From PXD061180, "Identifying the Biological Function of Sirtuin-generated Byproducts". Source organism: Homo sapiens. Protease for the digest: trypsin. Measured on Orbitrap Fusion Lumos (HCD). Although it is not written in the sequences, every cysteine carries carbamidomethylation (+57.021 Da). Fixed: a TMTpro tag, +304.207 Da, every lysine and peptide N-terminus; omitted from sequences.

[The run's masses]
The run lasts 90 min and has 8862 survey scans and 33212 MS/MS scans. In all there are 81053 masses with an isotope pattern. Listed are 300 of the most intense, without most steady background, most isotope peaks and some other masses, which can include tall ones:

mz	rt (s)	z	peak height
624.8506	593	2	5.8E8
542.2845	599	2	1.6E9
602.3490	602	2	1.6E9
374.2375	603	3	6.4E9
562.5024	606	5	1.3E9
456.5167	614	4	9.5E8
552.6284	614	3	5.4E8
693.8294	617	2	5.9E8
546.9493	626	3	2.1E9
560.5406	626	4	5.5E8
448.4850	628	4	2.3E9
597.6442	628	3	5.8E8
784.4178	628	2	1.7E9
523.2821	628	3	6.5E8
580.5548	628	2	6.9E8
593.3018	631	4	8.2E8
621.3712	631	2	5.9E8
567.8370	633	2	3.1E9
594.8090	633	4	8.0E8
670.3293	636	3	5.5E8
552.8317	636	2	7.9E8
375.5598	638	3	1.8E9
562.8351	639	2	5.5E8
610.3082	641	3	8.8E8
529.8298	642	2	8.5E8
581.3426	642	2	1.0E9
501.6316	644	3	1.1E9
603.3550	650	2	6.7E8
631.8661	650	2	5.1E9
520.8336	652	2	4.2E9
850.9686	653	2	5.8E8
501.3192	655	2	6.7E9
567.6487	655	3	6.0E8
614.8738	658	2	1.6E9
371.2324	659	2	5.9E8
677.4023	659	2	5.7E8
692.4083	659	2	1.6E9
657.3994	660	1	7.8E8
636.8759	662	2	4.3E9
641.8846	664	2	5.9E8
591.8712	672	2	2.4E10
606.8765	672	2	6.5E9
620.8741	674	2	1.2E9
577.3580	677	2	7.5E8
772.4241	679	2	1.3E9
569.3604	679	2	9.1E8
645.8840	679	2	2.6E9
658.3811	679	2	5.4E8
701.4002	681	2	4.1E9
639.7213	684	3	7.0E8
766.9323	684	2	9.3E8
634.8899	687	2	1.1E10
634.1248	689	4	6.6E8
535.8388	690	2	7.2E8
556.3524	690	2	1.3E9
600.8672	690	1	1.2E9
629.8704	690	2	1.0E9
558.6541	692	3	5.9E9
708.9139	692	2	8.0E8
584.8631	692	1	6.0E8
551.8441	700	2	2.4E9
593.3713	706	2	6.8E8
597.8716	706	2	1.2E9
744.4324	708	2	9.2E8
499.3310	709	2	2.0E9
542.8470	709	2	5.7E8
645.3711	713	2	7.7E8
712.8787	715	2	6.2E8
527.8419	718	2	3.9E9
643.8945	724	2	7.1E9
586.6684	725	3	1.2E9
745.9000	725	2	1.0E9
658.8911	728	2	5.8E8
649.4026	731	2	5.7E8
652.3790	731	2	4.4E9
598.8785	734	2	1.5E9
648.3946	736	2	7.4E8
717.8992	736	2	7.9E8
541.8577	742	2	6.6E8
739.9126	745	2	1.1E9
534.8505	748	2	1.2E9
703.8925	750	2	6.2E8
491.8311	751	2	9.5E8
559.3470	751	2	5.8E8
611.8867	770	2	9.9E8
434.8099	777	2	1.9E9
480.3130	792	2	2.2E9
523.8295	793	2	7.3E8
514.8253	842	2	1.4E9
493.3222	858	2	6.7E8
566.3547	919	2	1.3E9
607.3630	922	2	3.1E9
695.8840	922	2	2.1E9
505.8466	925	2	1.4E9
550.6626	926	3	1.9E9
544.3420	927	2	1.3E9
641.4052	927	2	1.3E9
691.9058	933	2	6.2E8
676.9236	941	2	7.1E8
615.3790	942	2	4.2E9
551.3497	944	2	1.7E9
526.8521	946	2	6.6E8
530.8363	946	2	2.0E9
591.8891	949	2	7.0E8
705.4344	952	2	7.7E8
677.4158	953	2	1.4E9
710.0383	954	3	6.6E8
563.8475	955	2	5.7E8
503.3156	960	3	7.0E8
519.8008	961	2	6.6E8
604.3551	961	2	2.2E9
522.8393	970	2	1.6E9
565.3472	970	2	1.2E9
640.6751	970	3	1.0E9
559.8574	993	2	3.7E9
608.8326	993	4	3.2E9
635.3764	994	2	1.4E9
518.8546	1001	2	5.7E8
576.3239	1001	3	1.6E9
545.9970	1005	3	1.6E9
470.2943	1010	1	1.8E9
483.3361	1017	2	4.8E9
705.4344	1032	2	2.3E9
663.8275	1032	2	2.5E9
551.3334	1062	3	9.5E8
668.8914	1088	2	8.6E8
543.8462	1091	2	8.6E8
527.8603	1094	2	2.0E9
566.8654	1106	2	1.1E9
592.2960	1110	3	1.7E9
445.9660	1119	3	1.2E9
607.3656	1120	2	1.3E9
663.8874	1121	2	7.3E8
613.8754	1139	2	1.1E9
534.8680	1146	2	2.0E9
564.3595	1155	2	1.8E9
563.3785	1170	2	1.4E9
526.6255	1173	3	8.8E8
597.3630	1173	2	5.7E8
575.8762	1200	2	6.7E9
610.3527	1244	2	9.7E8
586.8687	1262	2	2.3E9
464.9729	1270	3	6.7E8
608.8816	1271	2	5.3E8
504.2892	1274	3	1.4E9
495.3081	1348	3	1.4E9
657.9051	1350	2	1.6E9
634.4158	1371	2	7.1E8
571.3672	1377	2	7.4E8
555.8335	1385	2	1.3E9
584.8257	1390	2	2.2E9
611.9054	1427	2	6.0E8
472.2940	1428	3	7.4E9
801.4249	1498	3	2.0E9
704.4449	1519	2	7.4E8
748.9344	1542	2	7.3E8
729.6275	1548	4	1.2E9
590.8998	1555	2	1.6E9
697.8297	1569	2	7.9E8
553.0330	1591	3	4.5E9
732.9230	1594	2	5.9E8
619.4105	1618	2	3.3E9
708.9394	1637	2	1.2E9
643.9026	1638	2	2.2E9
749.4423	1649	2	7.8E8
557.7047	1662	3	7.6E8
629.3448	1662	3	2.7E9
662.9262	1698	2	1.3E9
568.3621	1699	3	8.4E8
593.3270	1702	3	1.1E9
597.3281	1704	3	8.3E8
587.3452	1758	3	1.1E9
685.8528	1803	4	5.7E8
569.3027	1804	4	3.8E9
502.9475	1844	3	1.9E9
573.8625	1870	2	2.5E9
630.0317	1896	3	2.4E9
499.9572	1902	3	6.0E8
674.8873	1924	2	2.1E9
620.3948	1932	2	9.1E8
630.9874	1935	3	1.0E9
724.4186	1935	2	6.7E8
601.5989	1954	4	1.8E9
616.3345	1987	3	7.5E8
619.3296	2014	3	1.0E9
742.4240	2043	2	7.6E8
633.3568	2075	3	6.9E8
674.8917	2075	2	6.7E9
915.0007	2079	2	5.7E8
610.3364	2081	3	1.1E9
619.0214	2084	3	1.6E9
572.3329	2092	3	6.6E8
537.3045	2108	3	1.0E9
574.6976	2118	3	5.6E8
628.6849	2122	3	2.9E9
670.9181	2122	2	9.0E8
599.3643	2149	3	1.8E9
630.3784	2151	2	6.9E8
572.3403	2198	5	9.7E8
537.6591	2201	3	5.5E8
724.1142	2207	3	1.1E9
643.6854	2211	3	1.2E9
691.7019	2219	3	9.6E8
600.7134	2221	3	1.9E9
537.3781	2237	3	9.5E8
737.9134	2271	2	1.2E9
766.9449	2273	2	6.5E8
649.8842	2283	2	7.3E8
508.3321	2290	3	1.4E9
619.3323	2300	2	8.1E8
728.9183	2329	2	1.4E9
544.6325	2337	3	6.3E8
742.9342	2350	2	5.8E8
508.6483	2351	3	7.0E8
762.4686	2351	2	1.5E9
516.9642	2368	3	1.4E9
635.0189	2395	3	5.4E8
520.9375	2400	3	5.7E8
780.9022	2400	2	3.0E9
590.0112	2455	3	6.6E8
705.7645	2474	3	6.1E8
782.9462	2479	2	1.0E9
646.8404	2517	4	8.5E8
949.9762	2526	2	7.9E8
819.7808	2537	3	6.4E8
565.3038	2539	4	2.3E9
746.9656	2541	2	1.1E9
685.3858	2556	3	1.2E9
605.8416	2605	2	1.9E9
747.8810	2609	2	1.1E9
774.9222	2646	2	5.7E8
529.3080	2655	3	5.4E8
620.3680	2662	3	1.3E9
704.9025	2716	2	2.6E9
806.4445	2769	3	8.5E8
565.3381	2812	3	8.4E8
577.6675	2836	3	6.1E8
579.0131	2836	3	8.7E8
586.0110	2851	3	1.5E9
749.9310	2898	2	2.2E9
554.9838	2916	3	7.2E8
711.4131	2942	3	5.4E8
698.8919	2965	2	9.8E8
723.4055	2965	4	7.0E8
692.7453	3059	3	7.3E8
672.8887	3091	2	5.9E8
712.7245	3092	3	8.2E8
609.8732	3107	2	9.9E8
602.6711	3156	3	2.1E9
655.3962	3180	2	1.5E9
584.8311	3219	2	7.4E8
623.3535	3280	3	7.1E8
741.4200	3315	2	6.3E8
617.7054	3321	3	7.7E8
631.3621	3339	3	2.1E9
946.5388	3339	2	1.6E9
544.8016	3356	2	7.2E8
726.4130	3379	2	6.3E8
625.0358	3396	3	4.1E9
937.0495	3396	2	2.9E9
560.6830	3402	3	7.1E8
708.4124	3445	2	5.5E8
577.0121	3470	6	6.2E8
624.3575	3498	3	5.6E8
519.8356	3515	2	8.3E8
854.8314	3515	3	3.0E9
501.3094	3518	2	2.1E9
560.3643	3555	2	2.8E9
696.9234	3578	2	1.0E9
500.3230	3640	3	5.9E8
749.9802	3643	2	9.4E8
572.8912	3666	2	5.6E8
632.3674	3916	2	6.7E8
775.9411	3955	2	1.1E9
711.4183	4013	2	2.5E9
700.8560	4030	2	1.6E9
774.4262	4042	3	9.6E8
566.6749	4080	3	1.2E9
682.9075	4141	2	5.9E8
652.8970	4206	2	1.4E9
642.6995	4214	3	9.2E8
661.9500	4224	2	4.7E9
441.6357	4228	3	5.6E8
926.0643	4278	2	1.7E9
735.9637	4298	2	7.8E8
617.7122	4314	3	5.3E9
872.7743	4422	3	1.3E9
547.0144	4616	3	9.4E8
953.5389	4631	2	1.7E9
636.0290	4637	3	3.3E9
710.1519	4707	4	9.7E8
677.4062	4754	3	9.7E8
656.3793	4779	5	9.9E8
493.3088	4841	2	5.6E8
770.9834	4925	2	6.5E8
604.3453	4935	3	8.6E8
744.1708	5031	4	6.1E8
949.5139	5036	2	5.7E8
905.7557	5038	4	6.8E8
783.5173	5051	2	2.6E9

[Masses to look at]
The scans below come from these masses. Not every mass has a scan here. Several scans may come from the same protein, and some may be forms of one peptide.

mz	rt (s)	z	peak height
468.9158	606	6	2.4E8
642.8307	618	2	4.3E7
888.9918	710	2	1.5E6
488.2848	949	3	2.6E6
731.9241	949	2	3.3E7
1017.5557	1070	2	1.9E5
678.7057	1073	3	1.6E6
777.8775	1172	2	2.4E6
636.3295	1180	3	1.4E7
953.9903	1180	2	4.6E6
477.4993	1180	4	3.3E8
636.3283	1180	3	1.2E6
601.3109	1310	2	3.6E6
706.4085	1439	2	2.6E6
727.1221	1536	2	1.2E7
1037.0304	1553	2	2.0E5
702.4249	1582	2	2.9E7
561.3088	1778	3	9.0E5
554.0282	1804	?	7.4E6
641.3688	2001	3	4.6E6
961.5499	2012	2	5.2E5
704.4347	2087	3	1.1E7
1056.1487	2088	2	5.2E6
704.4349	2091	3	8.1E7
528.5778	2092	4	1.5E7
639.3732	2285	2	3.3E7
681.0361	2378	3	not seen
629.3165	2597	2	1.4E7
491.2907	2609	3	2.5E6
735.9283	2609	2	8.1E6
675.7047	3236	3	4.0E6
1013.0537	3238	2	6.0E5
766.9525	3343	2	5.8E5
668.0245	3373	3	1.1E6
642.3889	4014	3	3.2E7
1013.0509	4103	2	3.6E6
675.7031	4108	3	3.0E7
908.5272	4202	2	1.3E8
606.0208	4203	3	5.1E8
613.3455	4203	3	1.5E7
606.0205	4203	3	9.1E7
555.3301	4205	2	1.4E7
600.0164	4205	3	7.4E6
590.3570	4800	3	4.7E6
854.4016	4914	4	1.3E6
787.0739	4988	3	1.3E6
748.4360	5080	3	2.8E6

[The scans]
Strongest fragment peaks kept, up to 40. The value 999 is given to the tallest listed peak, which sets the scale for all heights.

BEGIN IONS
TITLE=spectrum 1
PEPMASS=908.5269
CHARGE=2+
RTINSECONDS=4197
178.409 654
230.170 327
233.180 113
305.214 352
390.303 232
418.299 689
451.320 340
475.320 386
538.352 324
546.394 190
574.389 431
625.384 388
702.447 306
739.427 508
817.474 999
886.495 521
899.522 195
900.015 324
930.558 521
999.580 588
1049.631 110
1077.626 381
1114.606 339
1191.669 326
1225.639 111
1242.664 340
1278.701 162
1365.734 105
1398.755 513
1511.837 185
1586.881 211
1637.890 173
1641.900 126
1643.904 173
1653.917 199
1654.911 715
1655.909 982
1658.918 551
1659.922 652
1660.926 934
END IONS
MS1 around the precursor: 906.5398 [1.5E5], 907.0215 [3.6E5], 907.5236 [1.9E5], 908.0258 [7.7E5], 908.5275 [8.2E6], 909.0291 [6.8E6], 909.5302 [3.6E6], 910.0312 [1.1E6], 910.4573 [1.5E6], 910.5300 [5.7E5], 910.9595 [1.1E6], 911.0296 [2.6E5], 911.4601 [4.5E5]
Fragment ions: 451.32 -> y1 +K; 538.35 -> y2 +S; 625.38 -> y3 +S; 739.43 -> y4 +N; 886.50 -> y5 +F; 999.58 -> y6 +L; 1114.61 -> y7 +D; 1242.66 -> y8 +Q; 1398.76 -> y10 +GV; 418.30 -> b1 +L; 475.32 -> b2 +G; 574.39 -> b3 +V; 702.45 -> b4 +Q; 817.47 -> b5 +D; 930.56 -> b6 +L; 1077.63 -> b7 +F; 1191.67 -> b8 +N; 1278.70 -> b9 +S; 1365.73 -> b10 +S; 1225.64 -> y8-NH3; 390.30 -> a1; 546.39 -> a3; 1049.63 -> a7; 899.52 -> precursor-H2O++; 900.02 -> precursor-NH3++; 305.21 -> tag ion
ID: LGVQDLFNSSK, 99%

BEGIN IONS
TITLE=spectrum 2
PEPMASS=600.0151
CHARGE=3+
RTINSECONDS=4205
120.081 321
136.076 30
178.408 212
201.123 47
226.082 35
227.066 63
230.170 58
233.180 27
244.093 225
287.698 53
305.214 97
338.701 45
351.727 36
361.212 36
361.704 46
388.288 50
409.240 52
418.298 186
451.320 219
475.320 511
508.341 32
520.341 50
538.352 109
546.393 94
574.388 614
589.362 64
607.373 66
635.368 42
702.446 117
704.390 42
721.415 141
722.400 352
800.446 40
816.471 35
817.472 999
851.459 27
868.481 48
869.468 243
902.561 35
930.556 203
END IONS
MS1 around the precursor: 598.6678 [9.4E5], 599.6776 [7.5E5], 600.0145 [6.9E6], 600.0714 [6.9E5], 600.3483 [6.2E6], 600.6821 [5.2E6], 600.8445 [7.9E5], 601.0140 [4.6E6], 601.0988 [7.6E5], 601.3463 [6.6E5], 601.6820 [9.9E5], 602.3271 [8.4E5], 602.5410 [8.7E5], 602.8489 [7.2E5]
Compared with scan 1, the neutral mass is about 18.02 Da lighter. Shared peaks include scan 1's b1, b2, b3, b4, b5, b6, y1 and y2. Moved by the same mass: scan 1's y3 to 607.37, y4 to 721.42, y5 to 868.48.
Fragment ions: 451.32 -> y1 +K; 538.35 -> y2 +S; 607.37 -> y3 +S(-18.01); 721.42 -> y4 +N; 361.21 -> y4++; 868.48 -> y5 +F; 418.30 -> b1 +L; 475.32 -> b2 +G; 574.39 -> b3 +V; 702.45 -> b4 +Q; 817.47 -> b5 +D; 930.56 -> b6 +L; 520.34 -> y2-H2O; 589.36 -> y3-H2O; 704.39 -> y4-NH3; 851.46 -> y5-NH3; 800.45 -> b5-NH3; 546.39 -> a3; 902.56 -> a6; 244.09 -> int QD; 120.08 -> imm(F); 305.21 -> tag ion
ID: LGVQDLFNS(-18.01)SK, 75% / LGVQDLFNSS(-18.01)K, 15%
The peaks do not settle the modification site.

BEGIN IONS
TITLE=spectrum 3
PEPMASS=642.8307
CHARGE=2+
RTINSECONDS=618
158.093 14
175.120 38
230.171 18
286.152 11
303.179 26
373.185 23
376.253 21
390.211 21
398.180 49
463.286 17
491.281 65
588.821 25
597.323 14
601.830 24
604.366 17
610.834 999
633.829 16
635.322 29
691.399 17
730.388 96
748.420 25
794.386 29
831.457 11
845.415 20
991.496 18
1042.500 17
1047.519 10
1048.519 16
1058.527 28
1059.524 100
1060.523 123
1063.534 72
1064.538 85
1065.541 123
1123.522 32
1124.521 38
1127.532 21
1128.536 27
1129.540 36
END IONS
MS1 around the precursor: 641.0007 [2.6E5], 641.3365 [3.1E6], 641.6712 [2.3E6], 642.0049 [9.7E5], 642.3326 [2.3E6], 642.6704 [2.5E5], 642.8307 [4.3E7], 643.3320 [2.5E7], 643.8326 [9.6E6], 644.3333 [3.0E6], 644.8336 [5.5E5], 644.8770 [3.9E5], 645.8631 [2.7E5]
Fragment ions: 175.12 -> y1 +R; 303.18 -> y3 +GA; 390.21 -> y4 +S; 794.39 -> y8; 376.25 -> b1 +A; 491.28 -> b2 +D; 604.37 -> b3 +L; 691.40 -> b4 +S; 748.42 -> b5 +G; 158.09 -> y1-NH3; 286.15 -> y3-NH3; 373.19 -> y4-NH3; 730.39 -> y8-CH4SO; 845.42 -> y9-CH4SO; 831.46 -> b6-CH4SO; 463.29 -> a2; 610.83 -> precursor-CH4SO++; 633.83 -> precursor-H2O++
ID: ADLSGM(+15.99)SGAR, 90%

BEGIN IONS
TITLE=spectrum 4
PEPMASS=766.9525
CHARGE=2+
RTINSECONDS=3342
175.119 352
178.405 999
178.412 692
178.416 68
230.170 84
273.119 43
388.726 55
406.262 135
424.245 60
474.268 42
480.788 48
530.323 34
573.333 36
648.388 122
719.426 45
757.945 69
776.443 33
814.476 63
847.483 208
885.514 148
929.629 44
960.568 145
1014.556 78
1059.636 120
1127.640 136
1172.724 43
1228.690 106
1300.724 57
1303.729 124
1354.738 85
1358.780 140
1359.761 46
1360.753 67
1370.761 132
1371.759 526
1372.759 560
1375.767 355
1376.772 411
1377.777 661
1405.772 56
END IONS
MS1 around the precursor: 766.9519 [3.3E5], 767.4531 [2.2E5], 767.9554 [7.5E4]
Fragment ions: 175.12 -> y1 +R; 474.27 -> y4 +LAD; 573.33 -> y5 +V; 814.48 -> y8 +GAL; 885.51 -> y9 +A; 1014.56 -> y10 +E; 1127.64 -> y11 +L; 406.26 -> b1 +T; 648.39 -> b3 +LE; 719.43 -> b4 +A; 776.44 -> b5 +G; 847.48 -> b6 +A; 960.57 -> b7 +L; 1059.64 -> b8 +V; 1172.72 -> b9 +L; 1358.78 -> b11 +AD; 273.12 -> y2-NH3; 757.95 -> precursor-H2O++
ID: TLEAGALVLADR, 99%

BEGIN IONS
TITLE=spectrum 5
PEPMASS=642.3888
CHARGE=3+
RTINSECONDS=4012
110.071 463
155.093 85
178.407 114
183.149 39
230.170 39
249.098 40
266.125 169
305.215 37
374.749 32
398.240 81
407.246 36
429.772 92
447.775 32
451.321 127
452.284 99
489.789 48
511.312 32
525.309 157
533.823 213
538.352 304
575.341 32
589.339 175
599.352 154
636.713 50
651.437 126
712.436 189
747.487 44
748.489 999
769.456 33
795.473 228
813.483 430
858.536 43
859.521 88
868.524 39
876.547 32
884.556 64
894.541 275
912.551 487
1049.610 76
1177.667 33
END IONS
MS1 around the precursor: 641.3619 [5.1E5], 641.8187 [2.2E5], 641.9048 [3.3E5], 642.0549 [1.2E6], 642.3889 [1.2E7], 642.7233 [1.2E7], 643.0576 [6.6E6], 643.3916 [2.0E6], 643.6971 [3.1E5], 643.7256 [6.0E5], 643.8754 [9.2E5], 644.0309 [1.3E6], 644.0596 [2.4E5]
Fragment ions: 451.32 -> y1 +K; 538.35 -> y2 +S; 651.44 -> y3 +L; 748.49 -> y4 +P; 374.75 -> y4++; 876.55 -> y5 +Q; 452.28 -> b1 +F; 599.35 -> b2 +F; 712.44 -> b3 +L; 813.48 -> b4 +T; 912.55 -> b5 +V; 1049.61 -> b6 +H; 525.31 -> b6++; 1177.67 -> b7 +Q; 589.34 -> b7++; 858.54 -> y5-H2O; 859.52 -> y5-NH3; 429.77 -> y5-H2O++; 795.47 -> b4-H2O; 894.54 -> b5-H2O; 884.56 -> a5; 636.71 -> precursor-NH3+++; 266.13 -> int HQ; 110.07 -> imm(H); 305.22 -> tag ion
ID: FFLTVHQPLSK, 99%

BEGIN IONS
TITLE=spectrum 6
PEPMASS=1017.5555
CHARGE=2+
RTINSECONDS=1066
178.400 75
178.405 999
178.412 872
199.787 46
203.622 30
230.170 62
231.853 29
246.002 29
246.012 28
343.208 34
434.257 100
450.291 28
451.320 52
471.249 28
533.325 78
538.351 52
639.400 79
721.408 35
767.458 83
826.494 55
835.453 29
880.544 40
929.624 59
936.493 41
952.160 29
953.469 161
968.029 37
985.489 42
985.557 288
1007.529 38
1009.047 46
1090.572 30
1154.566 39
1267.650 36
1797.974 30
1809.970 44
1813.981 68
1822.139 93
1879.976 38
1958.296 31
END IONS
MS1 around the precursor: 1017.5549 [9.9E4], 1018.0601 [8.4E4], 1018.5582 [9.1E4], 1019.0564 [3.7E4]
Fragment ions: 451.32 -> y1 +K; 538.35 -> y2 +S; 639.40 -> y3 +T; 767.46 -> y4 +Q; 880.54 -> y5 +I; 434.26 -> b1 +E; 533.33 -> b2 +V; 721.41 -> b4 +ST; 835.45 -> b5 +N; 936.49 -> b6 +T; 1007.53 -> b7 +A; 1154.57 -> b8 +M(+15.99); 1267.65 -> b9 +I; 1090.57 -> b8-CH4SO; 985.56 -> precursor-CH4SO++; 1009.05 -> precursor-NH3++
ID: EVSTNTAM(+15.99)IQTSK, 99%

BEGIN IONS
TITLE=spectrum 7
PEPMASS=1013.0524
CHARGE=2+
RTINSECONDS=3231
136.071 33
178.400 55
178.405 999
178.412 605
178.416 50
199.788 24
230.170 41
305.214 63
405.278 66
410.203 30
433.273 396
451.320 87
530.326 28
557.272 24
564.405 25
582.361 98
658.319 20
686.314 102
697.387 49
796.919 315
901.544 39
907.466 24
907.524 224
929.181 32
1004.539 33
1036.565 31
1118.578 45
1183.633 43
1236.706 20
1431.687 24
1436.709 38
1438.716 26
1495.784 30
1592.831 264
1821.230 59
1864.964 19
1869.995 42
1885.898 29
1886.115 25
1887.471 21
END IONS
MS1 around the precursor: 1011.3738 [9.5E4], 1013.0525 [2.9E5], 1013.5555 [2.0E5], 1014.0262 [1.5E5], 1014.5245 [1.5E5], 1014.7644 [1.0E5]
Fragment ions: 451.32 -> y1 +K; 582.36 -> y2 +M; 697.39 -> y3 +D; 907.52 -> y5 +PL; 1036.57 -> y6 +E; 1183.63 -> y7 +F; 1495.78 -> y10 +PSQ; 1592.83 -> y11 +P; 796.92 -> y11++; 433.27 -> b1 +Q; 530.33 -> b2 +P; 1118.58 -> b7; 405.28 -> a1; 1004.54 -> precursor-NH3++; 410.20 -> int PPSQ; 557.27 -> int PPSQF; 686.31 -> int PPSQFE; 305.21 -> tag ion
ID: QPPSQFEPLDMK, 99%

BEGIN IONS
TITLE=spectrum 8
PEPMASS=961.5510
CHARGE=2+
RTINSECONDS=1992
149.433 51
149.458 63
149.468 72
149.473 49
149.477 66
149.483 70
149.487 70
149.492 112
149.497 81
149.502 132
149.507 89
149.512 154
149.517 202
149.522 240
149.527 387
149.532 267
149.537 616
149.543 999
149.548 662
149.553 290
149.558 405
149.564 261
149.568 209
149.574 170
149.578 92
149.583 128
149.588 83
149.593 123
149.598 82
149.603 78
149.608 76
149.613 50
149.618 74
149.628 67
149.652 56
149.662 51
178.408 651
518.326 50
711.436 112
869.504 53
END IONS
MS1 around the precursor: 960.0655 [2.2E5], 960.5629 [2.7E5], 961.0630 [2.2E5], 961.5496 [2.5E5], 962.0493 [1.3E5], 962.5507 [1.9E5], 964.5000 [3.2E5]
Fragment ions: 711.44 -> y3 +PYK; 869.50 -> y5 +GT; 518.33 -> b2 +NV
ID: NVYATTVGTPYK, 90%

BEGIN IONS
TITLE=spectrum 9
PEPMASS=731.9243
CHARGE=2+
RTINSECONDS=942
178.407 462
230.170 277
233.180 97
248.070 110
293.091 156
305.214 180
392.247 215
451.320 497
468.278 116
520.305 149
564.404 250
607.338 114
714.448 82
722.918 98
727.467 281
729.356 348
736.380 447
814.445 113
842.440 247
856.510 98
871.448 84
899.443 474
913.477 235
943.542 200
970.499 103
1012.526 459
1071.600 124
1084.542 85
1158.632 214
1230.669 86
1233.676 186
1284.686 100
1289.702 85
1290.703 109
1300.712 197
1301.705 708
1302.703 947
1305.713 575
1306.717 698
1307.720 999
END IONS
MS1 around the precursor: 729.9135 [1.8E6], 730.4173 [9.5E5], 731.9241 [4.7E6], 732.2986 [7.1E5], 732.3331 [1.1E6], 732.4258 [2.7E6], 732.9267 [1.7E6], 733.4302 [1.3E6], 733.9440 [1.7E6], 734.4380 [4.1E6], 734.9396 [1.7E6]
Fragment ions: 451.32 -> y1 +K; 564.40 -> y2 +L; 727.47 -> y3 +Y; 856.51 -> y4 +E; 943.54 -> y5 +S; 1071.60 -> y6 +Q; 392.25 -> b1 +S; 520.31 -> b2 +Q; 607.34 -> b3 +S; 736.38 -> b4 +E; 899.44 -> b5 +Y; 1012.53 -> b6 +L; 871.45 -> a5; 722.92 -> precursor-H2O++; 305.21 -> tag ion
ID: SQSEYLK, 99%

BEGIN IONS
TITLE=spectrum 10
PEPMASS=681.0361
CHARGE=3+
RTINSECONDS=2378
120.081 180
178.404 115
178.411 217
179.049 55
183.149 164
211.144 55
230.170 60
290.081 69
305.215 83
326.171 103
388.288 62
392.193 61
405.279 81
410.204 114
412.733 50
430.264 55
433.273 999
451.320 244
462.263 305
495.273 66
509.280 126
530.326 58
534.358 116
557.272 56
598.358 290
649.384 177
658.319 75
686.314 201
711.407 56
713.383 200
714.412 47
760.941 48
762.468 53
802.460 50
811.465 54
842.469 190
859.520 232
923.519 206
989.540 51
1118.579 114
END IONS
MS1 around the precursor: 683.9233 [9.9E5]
Compared with scan 7, this peptide measures about 16.00 Da heavier. Recurring here: scan 7's b1, b2, b7 and y1. Moved by the same mass: that scan's y2 to 598.36, y3 to 713.38, y5 to 923.52.
Fragment ions: 451.32 -> y1 +K; 598.36 -> y2 +M(+15.99); 713.38 -> y3 +D; 923.52 -> y5 +PL; 462.26 -> y5++; 433.27 -> b1 +Q; 530.33 -> b2 +P; 714.41 -> b4 +PS; 842.47 -> b5 +Q; 989.54 -> b6 +F; 1118.58 -> b7 +E; 534.36 -> y2-CH4SO; 649.38 -> y3-CH4SO; 762.47 -> y4-CH4SO; 859.52 -> y5-CH4SO; 430.26 -> y5-CH4SO++; 405.28 -> a1; 183.15 -> int PL-CO; 211.14 -> int PL; 326.17 -> int PLD; 410.20 -> int PPSQ; 557.27 -> int PPSQF; 686.31 -> int PPSQFE; 120.08 -> imm(F); 305.22 -> tag ion
ID: QPPSQFEPLDM(+15.99)K, 99%

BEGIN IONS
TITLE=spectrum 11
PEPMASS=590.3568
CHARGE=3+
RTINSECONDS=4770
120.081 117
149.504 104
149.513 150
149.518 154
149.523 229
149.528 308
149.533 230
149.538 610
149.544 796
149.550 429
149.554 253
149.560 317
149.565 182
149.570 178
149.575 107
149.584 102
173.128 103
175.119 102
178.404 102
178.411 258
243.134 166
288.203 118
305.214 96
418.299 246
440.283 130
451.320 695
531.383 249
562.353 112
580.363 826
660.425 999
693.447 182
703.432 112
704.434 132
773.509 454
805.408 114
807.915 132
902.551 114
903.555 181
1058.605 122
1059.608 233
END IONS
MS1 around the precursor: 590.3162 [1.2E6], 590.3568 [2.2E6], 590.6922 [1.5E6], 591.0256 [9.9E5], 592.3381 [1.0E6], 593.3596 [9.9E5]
Fragment ions: 451.32 -> y1 +K; 580.36 -> y2 +E; 693.45 -> y3 +L; 418.30 -> b1 +I; 531.38 -> b2 +L; 660.43 -> b3 +E; 773.51 -> b4 +L; 902.55 -> b5 +E; 562.35 -> y2-H2O; 1058.61 -> b7-H2O; 305.21 -> tag ion
ID: ILELESSLEK, 99%

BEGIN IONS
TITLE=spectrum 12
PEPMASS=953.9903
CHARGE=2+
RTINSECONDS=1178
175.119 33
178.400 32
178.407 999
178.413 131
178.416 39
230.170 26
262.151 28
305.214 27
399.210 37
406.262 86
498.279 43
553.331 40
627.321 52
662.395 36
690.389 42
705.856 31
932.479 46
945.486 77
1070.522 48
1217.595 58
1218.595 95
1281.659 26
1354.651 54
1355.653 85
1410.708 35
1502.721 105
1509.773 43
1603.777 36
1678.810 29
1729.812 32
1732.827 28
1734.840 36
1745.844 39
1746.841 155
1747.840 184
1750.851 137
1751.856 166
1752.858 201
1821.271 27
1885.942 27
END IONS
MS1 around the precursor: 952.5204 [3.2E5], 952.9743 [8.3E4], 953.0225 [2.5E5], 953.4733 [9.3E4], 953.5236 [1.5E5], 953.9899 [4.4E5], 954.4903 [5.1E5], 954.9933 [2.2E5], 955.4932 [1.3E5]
Fragment ions: 175.12 -> y1 +R; 262.15 -> y2 +S; 399.21 -> y3 +H; 498.28 -> y4 +V; 627.32 -> y5 +E; 1070.52 -> y9; 1217.60 -> y10 +F; 1354.65 -> y11 +H; 406.26 -> b1 +T; 553.33 -> b2 +F; 690.39 -> b3 +H; 662.40 -> a3; 945.49 -> precursor-NH3++; 305.21 -> tag ion; 1355.65 -> y11 M+1
ID: TFHFNTVEEVHSR, 99%

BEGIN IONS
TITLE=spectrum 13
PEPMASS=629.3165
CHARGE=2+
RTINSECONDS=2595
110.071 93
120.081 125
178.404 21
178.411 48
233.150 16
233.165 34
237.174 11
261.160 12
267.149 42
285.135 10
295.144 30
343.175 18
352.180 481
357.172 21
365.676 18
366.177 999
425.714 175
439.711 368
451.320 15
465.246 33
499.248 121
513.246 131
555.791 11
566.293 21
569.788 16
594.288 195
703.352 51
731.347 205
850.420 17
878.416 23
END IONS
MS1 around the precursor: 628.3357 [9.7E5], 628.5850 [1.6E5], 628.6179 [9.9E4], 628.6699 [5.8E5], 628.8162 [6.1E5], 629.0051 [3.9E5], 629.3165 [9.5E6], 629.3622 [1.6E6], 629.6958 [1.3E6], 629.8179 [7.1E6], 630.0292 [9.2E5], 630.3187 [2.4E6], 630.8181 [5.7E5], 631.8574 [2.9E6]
Fragment ions: 233.15 -> y2 +LT; 465.25 -> b1 +C; 594.29 -> b2 +E; 731.35 -> b3 +H; 878.42 -> b4 +F; 439.71 -> b4++; 513.25 -> b5++ +F; 569.79 -> b6++ +L; 566.29 -> a2; 703.35 -> a3; 850.42 -> a4; 110.07 -> imm(H); 120.08 -> imm(F)
ID: CEHFFLT, 99%

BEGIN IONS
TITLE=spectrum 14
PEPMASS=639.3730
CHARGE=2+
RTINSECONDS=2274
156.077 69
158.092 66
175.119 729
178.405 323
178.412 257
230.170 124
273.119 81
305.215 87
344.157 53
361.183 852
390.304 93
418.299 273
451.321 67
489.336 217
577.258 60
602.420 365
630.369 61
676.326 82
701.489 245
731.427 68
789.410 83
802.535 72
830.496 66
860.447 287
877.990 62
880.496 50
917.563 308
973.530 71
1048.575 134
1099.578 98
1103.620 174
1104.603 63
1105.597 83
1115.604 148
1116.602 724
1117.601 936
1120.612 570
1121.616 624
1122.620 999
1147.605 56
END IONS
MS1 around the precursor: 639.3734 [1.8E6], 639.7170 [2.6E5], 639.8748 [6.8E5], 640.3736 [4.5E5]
Fragment ions: 175.12 -> y1 +R; 361.18 -> y3 +AD; 577.26 -> y5 +TD; 676.33 -> y6 +V; 789.41 -> y7 +L; 860.45 -> y8 +A; 418.30 -> b1 +L; 489.34 -> b2 +A; 602.42 -> b3 +L; 701.49 -> b4 +V; 802.54 -> b5 +T; 917.56 -> b6 +D; 1103.62 -> b8 +AD; 158.09 -> y1-NH3; 273.12 -> y2-NH3; 344.16 -> y3-NH3; 390.30 -> a1; 630.37 -> precursor-H2O++; 305.22 -> tag ion
ID: LALVTDADR, 99%

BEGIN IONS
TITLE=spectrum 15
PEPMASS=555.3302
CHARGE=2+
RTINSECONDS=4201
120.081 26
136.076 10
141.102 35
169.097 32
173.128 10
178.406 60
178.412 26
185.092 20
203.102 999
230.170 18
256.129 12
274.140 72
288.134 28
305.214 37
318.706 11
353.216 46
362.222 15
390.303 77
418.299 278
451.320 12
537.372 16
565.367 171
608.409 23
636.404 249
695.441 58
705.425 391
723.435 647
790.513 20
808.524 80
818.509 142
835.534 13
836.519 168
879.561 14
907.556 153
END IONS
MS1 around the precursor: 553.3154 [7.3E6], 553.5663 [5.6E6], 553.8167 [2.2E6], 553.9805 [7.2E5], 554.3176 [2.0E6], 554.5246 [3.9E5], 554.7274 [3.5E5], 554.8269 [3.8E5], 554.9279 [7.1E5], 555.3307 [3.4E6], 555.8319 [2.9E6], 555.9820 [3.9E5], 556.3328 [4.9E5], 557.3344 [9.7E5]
Fragment ions: 203.10 -> y2 +PS; 274.14 -> y3 +A; 418.30 -> b1 +I; 565.37 -> b2 +F; 636.40 -> b3 +A; 723.44 -> b4 +S; 836.52 -> b5 +I; 907.56 -> b6 +A; 185.09 -> y2-H2O; 256.13 -> y3-H2O; 705.43 -> b4-H2O; 818.51 -> b5-H2O; 390.30 -> a1; 537.37 -> a2; 608.41 -> a3; 695.44 -> a4; 808.52 -> a5; 879.56 -> a6; 141.10 -> int AP-CO; 169.10 -> int AP; 120.08 -> imm(F); 305.21 -> tag ion
ID: IFASIAPS, 99%

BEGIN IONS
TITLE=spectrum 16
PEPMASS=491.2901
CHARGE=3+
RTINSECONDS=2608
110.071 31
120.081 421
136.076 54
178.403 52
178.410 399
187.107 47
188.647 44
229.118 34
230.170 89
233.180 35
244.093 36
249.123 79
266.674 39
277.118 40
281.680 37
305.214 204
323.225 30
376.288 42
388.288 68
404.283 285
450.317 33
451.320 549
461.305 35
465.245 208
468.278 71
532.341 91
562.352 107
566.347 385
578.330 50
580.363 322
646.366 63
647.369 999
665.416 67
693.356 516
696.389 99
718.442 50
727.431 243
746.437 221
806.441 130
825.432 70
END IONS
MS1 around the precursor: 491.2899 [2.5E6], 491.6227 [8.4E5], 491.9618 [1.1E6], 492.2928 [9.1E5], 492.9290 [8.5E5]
Fragment ions: 451.32 -> y1 +K; 566.35 -> y2 +D; 665.42 -> y3 +V; 465.25 -> b1 +C; 578.33 -> b2 +L; 693.36 -> b3 +D; 806.44 -> b4 +L; 305.21 -> tag ion
ID: CLDLVDK selected as M+1, 99%

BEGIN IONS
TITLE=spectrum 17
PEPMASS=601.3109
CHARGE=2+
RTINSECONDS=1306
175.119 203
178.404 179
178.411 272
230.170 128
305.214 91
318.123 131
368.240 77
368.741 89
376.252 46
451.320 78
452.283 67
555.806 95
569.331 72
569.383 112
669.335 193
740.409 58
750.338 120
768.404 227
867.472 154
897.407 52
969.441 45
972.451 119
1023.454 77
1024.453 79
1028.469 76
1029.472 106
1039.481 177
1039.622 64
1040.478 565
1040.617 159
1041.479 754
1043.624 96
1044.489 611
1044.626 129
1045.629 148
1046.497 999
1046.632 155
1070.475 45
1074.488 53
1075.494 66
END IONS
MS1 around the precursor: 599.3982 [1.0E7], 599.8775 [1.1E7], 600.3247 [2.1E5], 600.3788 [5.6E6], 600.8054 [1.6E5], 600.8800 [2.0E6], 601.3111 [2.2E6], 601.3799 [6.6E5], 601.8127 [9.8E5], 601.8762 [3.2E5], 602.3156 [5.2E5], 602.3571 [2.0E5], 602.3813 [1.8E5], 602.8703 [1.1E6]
Fragment ions: 175.12 -> y1 +R; 750.34 -> y6; 452.28 -> b1 +F; 669.34 -> b3 +GC; 768.40 -> b4 +V; 867.47 -> b5 +V; 318.12 -> y2-NH3; 740.41 -> a4; 305.21 -> tag ion
ID: FGCVVCR, 99%

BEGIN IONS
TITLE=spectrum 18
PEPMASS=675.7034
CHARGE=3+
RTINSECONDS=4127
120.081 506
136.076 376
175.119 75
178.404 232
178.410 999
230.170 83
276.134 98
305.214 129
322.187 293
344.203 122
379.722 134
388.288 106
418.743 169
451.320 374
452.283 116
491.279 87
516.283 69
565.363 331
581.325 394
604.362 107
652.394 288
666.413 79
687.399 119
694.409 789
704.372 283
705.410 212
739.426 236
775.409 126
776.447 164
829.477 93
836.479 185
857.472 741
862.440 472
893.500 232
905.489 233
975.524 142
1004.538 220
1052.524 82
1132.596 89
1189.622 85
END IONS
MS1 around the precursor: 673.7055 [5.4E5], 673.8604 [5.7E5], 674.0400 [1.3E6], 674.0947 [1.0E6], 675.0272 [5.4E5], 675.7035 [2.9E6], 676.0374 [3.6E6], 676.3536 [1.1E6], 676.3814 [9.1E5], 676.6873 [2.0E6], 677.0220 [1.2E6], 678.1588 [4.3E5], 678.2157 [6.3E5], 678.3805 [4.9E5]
Fragment ions: 451.32 -> y1 +K; 565.36 -> y2 +N; 652.39 -> y3 +S; 739.43 -> y4 +S; 836.48 -> y5 +P; 418.74 -> y5++; 893.50 -> y6 +G; 452.28 -> b1 +F; 581.33 -> b2 +E; 694.41 -> b3 +L; 857.47 -> b4 +Y; 1004.54 -> b5 +F; 1132.60 -> b6 +Q; 1189.62 -> b7 +G; 666.41 -> a3; 829.48 -> a4; 276.13 -> int FQ; 120.08 -> imm(F); 136.08 -> imm(Y); 305.21 -> tag ion
ID: FELYFQGPSSNK, 99%

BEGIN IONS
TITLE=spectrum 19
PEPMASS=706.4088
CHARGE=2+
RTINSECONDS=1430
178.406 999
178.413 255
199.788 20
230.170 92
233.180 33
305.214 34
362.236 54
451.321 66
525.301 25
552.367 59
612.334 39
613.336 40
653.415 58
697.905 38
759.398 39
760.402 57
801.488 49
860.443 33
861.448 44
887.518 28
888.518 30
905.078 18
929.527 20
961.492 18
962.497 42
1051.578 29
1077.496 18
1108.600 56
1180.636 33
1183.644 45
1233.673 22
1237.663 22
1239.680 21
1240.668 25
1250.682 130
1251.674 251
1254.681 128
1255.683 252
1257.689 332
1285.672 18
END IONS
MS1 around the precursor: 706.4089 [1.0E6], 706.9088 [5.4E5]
Fragment ions: -
ID: no reliable match

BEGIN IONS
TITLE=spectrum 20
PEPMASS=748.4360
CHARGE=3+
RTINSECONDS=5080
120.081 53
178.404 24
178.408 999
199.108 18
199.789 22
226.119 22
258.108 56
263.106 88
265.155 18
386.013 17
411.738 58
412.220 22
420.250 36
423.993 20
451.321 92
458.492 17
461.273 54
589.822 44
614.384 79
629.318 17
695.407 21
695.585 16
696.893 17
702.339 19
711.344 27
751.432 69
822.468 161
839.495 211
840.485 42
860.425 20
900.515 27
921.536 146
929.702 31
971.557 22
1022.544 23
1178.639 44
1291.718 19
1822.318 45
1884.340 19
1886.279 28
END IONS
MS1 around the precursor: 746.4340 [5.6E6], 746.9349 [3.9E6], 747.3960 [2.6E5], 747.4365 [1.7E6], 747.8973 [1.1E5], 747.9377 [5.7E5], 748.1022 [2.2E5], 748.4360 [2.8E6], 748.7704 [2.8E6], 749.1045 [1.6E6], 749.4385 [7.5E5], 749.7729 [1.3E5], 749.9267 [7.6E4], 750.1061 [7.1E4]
Fragment ions: 451.32 -> y1 +K; 614.38 -> y2 +Y; 839.50 -> y4 +PQ; 420.25 -> y4++; 751.43 -> b4; 822.47 -> b5 +A; 921.54 -> b6 +V; 1178.64 -> b8 +QE; 1291.72 -> b9 +L; 411.74 -> y4-NH3++; 258.11 -> int ADA; 120.08 -> imm(F)
ID: LFADAVQELLPQYK, 99%

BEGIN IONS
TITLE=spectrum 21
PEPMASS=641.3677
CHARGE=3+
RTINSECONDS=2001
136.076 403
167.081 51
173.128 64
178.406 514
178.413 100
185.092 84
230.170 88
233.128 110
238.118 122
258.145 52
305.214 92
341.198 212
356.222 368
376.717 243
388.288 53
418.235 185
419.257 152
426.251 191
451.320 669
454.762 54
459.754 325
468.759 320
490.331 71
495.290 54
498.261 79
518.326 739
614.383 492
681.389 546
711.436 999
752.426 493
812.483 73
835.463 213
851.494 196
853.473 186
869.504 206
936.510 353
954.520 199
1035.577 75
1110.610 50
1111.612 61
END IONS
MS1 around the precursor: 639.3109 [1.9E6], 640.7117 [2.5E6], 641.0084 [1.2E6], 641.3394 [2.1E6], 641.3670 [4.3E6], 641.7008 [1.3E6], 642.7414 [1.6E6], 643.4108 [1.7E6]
Same neutral mass as scan 8, in a different charge state and at about the same time. The peaks in common include that scan's b2, y3 and y5.
Fragment ions: 451.32 -> y1 +K; 614.38 -> y2 +Y; 711.44 -> y3 +P; 356.22 -> y3++; 812.48 -> y4 +T; 869.50 -> y5 +G; 419.26 -> b1 +N; 518.33 -> b2 +V; 681.39 -> b3 +Y; 752.43 -> b4 +A; 853.47 -> b5 +T; 954.52 -> b6 +T; 1110.61 -> b8 +VG; 851.49 -> y5-H2O; 426.25 -> y5-H2O++; 835.46 -> b5-H2O; 936.51 -> b6-H2O; 1035.58 -> b7-H2O; 490.33 -> a2; 258.15 -> int TVG; 136.08 -> imm(Y); 305.21 -> tag ion; 1111.61 -> b8 M+1
ID: NVYATTVGTPYK, 99%

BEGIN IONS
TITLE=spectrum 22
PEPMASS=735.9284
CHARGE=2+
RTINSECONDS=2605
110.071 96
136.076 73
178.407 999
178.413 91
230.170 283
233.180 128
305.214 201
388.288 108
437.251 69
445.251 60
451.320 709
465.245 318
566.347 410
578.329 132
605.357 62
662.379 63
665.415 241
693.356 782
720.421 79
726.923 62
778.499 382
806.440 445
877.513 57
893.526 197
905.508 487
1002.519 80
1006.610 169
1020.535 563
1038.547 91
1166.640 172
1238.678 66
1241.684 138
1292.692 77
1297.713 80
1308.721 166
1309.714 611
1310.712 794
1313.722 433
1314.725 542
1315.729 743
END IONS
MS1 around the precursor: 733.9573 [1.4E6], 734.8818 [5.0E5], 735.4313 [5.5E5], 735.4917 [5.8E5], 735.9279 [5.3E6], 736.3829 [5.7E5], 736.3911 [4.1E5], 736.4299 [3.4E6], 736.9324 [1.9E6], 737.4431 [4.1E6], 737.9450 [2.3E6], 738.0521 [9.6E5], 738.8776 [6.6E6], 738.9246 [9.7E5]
Fragment ions: 451.32 -> y1 +K; 566.35 -> y2 +D; 665.42 -> y3 +V; 778.50 -> y4 +L; 893.53 -> y5 +D; 1006.61 -> y6 +L; 465.25 -> b1 +C; 578.33 -> b2 +L; 693.36 -> b3 +D; 806.44 -> b4 +L; 905.51 -> b5 +V; 1020.54 -> b6 +D; 1002.52 -> b6-H2O; 437.25 -> a1; 877.51 -> a5; 726.92 -> precursor-H2O++; 305.21 -> tag ion
ID: CLDLVDK, 99%

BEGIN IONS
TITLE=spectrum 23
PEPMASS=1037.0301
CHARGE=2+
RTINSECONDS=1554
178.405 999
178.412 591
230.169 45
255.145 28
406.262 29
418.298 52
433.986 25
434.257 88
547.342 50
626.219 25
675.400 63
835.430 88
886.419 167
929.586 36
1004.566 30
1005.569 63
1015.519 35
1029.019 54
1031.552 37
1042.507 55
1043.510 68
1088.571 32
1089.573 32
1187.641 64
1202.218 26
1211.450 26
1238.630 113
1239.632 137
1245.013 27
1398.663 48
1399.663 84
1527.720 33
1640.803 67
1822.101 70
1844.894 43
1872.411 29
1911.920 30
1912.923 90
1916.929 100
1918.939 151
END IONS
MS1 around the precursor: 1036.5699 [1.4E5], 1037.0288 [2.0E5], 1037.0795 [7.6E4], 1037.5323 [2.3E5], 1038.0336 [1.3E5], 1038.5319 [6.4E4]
Fragment ions: 886.42 -> y7; 1042.51 -> y9 +GV; 1238.63 -> y11 +PV; 1398.66 -> y12 +C; 434.26 -> b1 +E; 547.34 -> b2 +L; 675.40 -> b3 +Q; 835.43 -> b4 +C; 1031.55 -> b6 +PV; 1088.57 -> b7 +G; 1187.64 -> b8 +V; 255.15 -> y2-NH3; 406.26 -> a1; 1043.51 -> y9 M+1; 1089.57 -> b7 M+1; 1239.63 -> y11 M+1
ID: ELQCPVGVPCQQTPR, 99%

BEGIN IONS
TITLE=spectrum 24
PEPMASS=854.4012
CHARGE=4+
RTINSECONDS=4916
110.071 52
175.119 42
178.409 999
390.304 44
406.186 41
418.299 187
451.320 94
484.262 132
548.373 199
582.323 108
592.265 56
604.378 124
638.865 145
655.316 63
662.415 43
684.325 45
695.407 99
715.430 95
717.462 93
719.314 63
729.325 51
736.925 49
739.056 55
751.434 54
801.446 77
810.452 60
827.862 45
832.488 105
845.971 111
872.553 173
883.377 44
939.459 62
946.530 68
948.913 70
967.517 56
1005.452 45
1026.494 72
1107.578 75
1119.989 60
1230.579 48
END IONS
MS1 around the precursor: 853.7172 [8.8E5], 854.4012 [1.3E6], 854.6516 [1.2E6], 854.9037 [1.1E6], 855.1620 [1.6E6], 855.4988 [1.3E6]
Fragment ions: 175.12 -> y1 +R; 406.19 -> y3 +AC; 592.27 -> y4 +W; 729.33 -> y5 +H; 939.46 -> y7 +PL; 1026.49 -> y8 +S; 1230.58 -> y10 +GF; 684.33 -> y11++ +H; 827.86 -> y14++ +GDD; 948.91 -> y16++ +NQ; 1005.45 -> y17++ +L; 1119.99 -> y19++ +ND; 418.30 -> b1 +L; 604.38 -> b2 +W; 717.46 -> b3 +L; 832.49 -> b4 +D; 946.53 -> b5 +N; 883.38 -> y15-NH3++; 390.30 -> a1; 110.07 -> imm(H)
ID: LWLDNTENDLNQGDDHGFSPLHWACR, 99%

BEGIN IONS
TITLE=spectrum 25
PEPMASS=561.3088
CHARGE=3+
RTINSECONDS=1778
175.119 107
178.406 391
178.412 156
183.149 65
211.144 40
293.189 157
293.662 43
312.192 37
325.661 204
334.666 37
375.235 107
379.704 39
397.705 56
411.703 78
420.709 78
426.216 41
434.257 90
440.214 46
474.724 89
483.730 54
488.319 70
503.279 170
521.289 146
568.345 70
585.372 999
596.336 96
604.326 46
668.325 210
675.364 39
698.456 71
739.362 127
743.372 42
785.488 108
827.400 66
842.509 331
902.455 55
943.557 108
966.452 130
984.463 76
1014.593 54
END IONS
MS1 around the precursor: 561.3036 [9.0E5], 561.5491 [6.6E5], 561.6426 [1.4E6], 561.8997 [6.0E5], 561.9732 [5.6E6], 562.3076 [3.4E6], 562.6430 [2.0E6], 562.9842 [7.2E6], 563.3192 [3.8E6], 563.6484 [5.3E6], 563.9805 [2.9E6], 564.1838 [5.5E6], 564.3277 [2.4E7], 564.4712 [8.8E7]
Fragment ions: 175.12 -> y1 +R; 375.24 -> y3 +TV; 488.32 -> y4 +I; 585.37 -> y5 +P; 293.19 -> y5++; 698.46 -> y6 +I; 785.49 -> y7 +S; 842.51 -> y8 +G; 943.56 -> y9 +T; 1014.59 -> y10 +A; 434.26 -> b1 +E; 521.29 -> b2 +S; 668.33 -> b3 +M(+15.99); 739.36 -> b4 +A; 984.46 -> b7 +TGS; 568.35 -> y5-NH3; 503.28 -> b2-H2O; 604.33 -> b3-CH4SO; 675.36 -> b4-CH4SO; 966.45 -> b7-H2O; 183.15 -> int IP-CO; 211.14 -> int IP; 312.19 -> int PIT
ID: ESM(+15.99)ATGSIPITVR, 99%

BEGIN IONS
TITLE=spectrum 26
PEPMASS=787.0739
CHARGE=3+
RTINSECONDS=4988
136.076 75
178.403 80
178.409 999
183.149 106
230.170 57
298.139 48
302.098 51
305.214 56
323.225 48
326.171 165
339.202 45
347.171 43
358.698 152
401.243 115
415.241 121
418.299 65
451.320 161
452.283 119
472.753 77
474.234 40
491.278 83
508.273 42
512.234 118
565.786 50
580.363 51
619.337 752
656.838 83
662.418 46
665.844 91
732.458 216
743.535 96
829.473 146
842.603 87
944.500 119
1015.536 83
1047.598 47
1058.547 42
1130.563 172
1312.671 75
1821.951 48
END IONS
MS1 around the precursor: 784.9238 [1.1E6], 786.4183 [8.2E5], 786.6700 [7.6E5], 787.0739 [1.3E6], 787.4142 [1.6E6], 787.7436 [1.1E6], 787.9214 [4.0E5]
Fragment ions: -
ID: unidentified

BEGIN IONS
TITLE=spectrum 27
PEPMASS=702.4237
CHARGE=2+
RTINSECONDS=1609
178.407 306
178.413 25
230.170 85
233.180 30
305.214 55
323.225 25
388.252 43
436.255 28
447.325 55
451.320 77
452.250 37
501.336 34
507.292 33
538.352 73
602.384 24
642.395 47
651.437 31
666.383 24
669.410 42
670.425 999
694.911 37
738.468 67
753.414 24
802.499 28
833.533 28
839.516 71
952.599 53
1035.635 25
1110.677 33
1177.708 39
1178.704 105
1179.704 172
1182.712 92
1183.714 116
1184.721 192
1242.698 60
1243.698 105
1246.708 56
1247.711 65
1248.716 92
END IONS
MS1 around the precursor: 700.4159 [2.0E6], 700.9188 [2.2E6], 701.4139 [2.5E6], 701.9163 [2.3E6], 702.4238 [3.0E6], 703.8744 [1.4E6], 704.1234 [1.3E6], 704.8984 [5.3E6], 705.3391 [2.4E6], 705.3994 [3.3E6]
Fragment ions: 451.32 -> y1 +K; 538.35 -> y2 +S; 651.44 -> y3 +L; 738.47 -> y4 +S; 839.52 -> y5 +T; 952.60 -> y6 +I; 452.25 -> b1 +M(+15.99); 666.38 -> b3 +IT; 753.41 -> b4 +S; 501.34 -> b2-CH4SO; 602.38 -> b3-CH4SO; 802.50 -> b5-CH4SO; 670.43 -> precursor-CH4SO++; 305.21 -> tag ion
ID: M(+15.99)ITSLSK, 90%

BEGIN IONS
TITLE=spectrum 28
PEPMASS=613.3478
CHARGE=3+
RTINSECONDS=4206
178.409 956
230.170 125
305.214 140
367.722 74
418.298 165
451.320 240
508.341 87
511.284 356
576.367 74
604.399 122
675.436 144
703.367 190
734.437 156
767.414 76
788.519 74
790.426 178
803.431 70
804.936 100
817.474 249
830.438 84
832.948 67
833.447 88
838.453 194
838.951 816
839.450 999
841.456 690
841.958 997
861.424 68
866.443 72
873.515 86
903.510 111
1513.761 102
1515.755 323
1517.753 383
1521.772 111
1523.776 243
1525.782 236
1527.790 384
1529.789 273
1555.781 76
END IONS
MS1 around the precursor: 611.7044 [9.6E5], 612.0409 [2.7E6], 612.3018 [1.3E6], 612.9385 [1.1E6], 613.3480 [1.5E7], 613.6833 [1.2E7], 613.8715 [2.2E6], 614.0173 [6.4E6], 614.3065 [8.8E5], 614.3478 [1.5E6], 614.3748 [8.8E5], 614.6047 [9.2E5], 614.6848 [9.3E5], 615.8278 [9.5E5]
Fragment ions: 451.32 -> y1 +K; 418.30 -> b1 +L; 839.45 -> b5; 305.21 -> tag ion
ID: LGVQDLFNSSK with a sodium ion in place of a proton (+21.982 Da); the site is not settled, 20% / ISAVSVAERVAFER, 10%
More than one peptide fits the precursor and some of the fragments.

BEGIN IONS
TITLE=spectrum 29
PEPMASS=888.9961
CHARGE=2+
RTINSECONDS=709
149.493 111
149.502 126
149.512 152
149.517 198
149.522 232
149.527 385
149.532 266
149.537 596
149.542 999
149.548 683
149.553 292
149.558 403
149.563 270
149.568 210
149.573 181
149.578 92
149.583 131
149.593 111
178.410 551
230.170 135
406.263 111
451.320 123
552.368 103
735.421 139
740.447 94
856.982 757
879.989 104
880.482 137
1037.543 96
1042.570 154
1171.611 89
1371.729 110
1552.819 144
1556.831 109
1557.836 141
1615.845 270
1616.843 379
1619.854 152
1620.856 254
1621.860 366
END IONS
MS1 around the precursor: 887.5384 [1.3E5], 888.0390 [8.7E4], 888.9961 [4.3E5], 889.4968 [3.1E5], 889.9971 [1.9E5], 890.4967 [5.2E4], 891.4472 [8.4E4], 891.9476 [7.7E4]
Fragment ions: 451.32 -> y1 +K; 552.37 -> y2 +T; 740.45 -> y4 +ST; 1042.57 -> y7 +TSN; 1171.61 -> y8 +E; 1371.73 -> y10 +SL; 406.26 -> b1 +T; 735.42 -> b4 +SLE; 1037.54 -> b7 +TSN; 879.99 -> precursor-H2O++; 880.48 -> precursor-NH3++
ID: TSLETSNSTTK, 90%

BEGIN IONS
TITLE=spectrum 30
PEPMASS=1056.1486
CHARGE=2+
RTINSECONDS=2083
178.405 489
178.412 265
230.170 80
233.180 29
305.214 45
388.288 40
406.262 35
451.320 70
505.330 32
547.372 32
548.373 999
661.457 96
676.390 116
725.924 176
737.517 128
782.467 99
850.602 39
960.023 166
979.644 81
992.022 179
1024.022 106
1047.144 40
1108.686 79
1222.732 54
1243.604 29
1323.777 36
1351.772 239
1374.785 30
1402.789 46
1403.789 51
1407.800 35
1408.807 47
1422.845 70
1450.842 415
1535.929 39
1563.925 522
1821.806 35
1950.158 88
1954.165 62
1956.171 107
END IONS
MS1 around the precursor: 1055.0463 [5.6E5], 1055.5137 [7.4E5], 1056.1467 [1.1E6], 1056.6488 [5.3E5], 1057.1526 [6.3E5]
Fragment ions: 451.32 -> y1 +K; 548.37 -> y2 +P; 661.46 -> y3 +I; 1374.79 -> y9; 737.52 -> b1 +K; 850.60 -> b2 +L; 979.64 -> b3 +E; 1108.69 -> b4 +E; 1222.73 -> b5 +N; 1351.77 -> b6 +E; 676.39 -> b6++; 1450.84 -> b7 +V; 725.92 -> b7++; 1563.93 -> b8 +I; 782.47 -> b8++; 1323.78 -> a6; 1422.85 -> a7; 1535.93 -> a8; 1047.14 -> precursor-H2O++; 305.21 -> tag ion
ID: KLEENEVIPK, 99%

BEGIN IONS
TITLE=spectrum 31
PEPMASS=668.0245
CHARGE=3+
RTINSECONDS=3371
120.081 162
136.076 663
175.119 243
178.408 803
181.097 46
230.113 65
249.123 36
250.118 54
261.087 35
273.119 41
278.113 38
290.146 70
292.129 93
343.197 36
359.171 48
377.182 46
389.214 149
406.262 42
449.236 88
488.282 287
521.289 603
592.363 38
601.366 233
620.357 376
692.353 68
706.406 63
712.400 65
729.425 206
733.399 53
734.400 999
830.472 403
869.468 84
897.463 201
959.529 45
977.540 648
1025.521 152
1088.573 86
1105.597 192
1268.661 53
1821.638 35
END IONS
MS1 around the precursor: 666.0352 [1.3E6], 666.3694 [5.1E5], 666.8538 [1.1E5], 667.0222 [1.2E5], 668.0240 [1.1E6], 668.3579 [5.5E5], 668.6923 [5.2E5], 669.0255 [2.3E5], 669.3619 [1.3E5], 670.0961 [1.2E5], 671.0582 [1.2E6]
Fragment ions: 175.12 -> y1 +R; 290.15 -> y2 +D; 389.21 -> y3 +V; 488.28 -> y4 +V; 601.37 -> y5 +I; 729.43 -> y6 +Q; 830.47 -> y7 +T; 977.54 -> y8 +F; 1105.60 -> y9 +Q; 1268.66 -> y10 +Y; 406.26 -> b1 +T; 521.29 -> b2 +D; 620.36 -> b3 +V; 734.40 -> b4 +N; 897.46 -> b5 +Y; 1025.52 -> b6 +Q; 273.12 -> y2-NH3; 712.40 -> y6-NH3; 959.53 -> y8-H2O; 1088.57 -> y9-NH3; 592.36 -> a3; 706.41 -> a4; 869.47 -> a5; 230.11 -> int TQ; 249.12 -> int FT; 250.12 -> int NY-CO; 278.11 -> int NY; 292.13 -> int YQ; 343.20 -> int TQI; 377.18 -> int VNY; 120.08 -> imm(F); 136.08 -> imm(Y)
ID: TDVNYQFTQIVVDR, 99%

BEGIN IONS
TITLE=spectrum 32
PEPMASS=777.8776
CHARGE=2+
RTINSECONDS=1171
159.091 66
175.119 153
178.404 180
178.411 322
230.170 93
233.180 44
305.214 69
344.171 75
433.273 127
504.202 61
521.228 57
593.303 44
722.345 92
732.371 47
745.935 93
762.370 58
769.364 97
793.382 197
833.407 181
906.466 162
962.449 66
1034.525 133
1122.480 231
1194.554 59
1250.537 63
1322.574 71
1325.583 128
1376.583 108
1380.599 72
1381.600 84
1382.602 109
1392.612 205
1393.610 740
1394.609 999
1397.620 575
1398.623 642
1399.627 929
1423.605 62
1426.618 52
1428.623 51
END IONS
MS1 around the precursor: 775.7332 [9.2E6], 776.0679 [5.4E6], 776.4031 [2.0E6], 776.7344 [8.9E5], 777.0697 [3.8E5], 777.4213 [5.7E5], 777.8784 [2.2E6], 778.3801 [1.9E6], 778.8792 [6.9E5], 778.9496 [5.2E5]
Fragment ions: 175.12 -> y1 +R; 521.23 -> y3 +CW; 762.37 -> y5 +LQ; 833.41 -> y6 +A; 962.45 -> y7 +E; 1122.48 -> y8 +C; 433.27 -> b1 +Q; 593.30 -> b2 +C; 722.35 -> b3 +E; 793.38 -> b4 +A; 906.47 -> b5 +L; 1034.53 -> b6 +Q; 1194.55 -> b7 +C; 344.17 -> y2-NH3; 504.20 -> y3-NH3; 769.36 -> precursor-NH3++; 159.09 -> imm(W); 305.21 -> tag ion
ID: QCEALQCWR, 99%

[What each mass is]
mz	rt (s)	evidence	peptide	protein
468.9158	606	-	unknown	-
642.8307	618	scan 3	ADLSGM(+15.99)SGAR	SERPINB1
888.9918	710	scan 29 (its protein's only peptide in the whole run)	TSLETSNSTTK	TRMT13 (rests on one peptide)
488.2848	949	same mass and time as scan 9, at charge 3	SQSEYLK	GOLGA4
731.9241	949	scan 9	SQSEYLK	GOLGA4
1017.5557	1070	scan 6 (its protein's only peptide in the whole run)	EVSTNTAM(+15.99)IQTSK	KRT13 (or a close relative), a contaminant (rests on one peptide)
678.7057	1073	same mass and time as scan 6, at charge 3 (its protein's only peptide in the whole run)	EVSTNTAM(+15.99)IQTSK	KRT13 (or a close relative), a contaminant (rests on one peptide)
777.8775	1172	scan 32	QCEALQCWR	NOTCH3
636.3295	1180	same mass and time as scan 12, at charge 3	TFHFNTVEEVHSR	SERPINB1
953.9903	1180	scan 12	TFHFNTVEEVHSR	SERPINB1
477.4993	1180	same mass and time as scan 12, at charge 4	TFHFNTVEEVHSR	SERPINB1
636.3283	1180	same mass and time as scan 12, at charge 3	TFHFNTVEEVHSR	SERPINB1
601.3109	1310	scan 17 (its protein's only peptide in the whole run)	FGCVVCR	PRXL2B (rests on one peptide)
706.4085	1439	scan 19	unknown	-
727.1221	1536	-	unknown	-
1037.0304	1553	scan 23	ELQCPVGVPCQQTPR	NOTCH3
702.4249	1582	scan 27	M(+15.99)ITSLSK	MCM2
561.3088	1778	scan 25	ESM(+15.99)ATGSIPITVR	MCM2
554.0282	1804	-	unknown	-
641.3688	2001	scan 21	NVYATTVGTPYK	GOLGA4
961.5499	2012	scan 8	NVYATTVGTPYK	GOLGA4
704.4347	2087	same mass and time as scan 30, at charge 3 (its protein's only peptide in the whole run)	KLEENEVIPK	SDC4 (rests on one peptide)
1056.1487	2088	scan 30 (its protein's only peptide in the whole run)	KLEENEVIPK	SDC4 (rests on one peptide)
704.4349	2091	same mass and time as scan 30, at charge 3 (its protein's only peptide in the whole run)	KLEENEVIPK	SDC4 (rests on one peptide)
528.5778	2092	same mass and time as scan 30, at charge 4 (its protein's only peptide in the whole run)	KLEENEVIPK	SDC4 (rests on one peptide)
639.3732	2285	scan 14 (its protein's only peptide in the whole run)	LALVTDADR	TMEM63B (rests on one peptide)
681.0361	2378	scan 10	QPPSQFEPLDM(+15.99)K	MCM7
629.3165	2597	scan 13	CEHFFLT	EREG
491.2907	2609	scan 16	CLDLVDK selected as M+1	NOTCH3
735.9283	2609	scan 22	CLDLVDK	NOTCH3
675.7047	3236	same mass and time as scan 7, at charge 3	QPPSQFEPLDMK	MCM7
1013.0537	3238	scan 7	QPPSQFEPLDMK	MCM7
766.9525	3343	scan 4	TLEAGALVLADR	MCM2
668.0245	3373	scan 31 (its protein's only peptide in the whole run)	TDVNYQFTQIVVDR	SEMA3A (rests on one peptide)
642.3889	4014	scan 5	FFLTVHQPLSK	EREG
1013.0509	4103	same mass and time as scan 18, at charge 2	FELYFQGPSSNK	MCM7
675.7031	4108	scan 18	FELYFQGPSSNK	MCM7
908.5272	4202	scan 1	LGVQDLFNSSK	SERPINB1
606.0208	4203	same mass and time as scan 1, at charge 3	LGVQDLFNSSK	SERPINB1
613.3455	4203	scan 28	LGVQDLFNSSK, carrying a sodium ion in place of a proton (+21.982 Da) at an undetermined site (only a guess)	SERPINB1, if the peptide is right
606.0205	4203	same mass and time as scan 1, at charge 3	LGVQDLFNSSK	SERPINB1
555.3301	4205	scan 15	IFASIAPS	MCM2
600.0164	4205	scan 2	LGVQDLFNS(-18.01)SK (site uncertain)	SERPINB1
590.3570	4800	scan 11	ILELESSLEK	GOLGA4
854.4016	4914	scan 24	LWLDNTENDLNQGDDHGFSPLHWACR	ILK
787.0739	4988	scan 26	unknown	-
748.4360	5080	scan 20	LFADAVQELLPQYK	MCM7

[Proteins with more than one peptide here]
- Scans 1, 2, 3 and 12: 3 peptides of Leukocyte elastase inhibitor (SERPINB1, P30740). These scans cover residues 57-69 and 291-311 of its 379 residues. Scan 28 may belong here too.
- Scans 4, 15, 25 and 27: 4 peptides of DNA replication licensing factor MCM2 (MCM2, P49736). These scans cover residues 463-469, 477-484, 570-581 and 753-765 of its 904 residues.
- Scans 5 and 13: 2 peptides of Proepiregulin (EREG, O14944). These scans cover residues 103-116 of its 169 residues.
- Scans 7, 10, 18 and 20: 3 peptides of DNA replication licensing factor MCM7 (MCM7, P33993). These scans cover residues 76-89, 134-145 and 546-557 of its 719 residues.
- Scans 8, 9, 11 and 21: 3 peptides of Golgin subfamily A member 4 (GOLGA4, Q13439). These scans cover residues 518-524, 569-578 and 2146-2157 of its 2230 residues.
- Scans 16, 22, 23 and 32: 3 peptides of Neurogenic locus notch homolog protein 3 (NOTCH3, Q9UM47). These scans cover residues 597-603, 1295-1309 and 1427-1435 of its 2321 residues.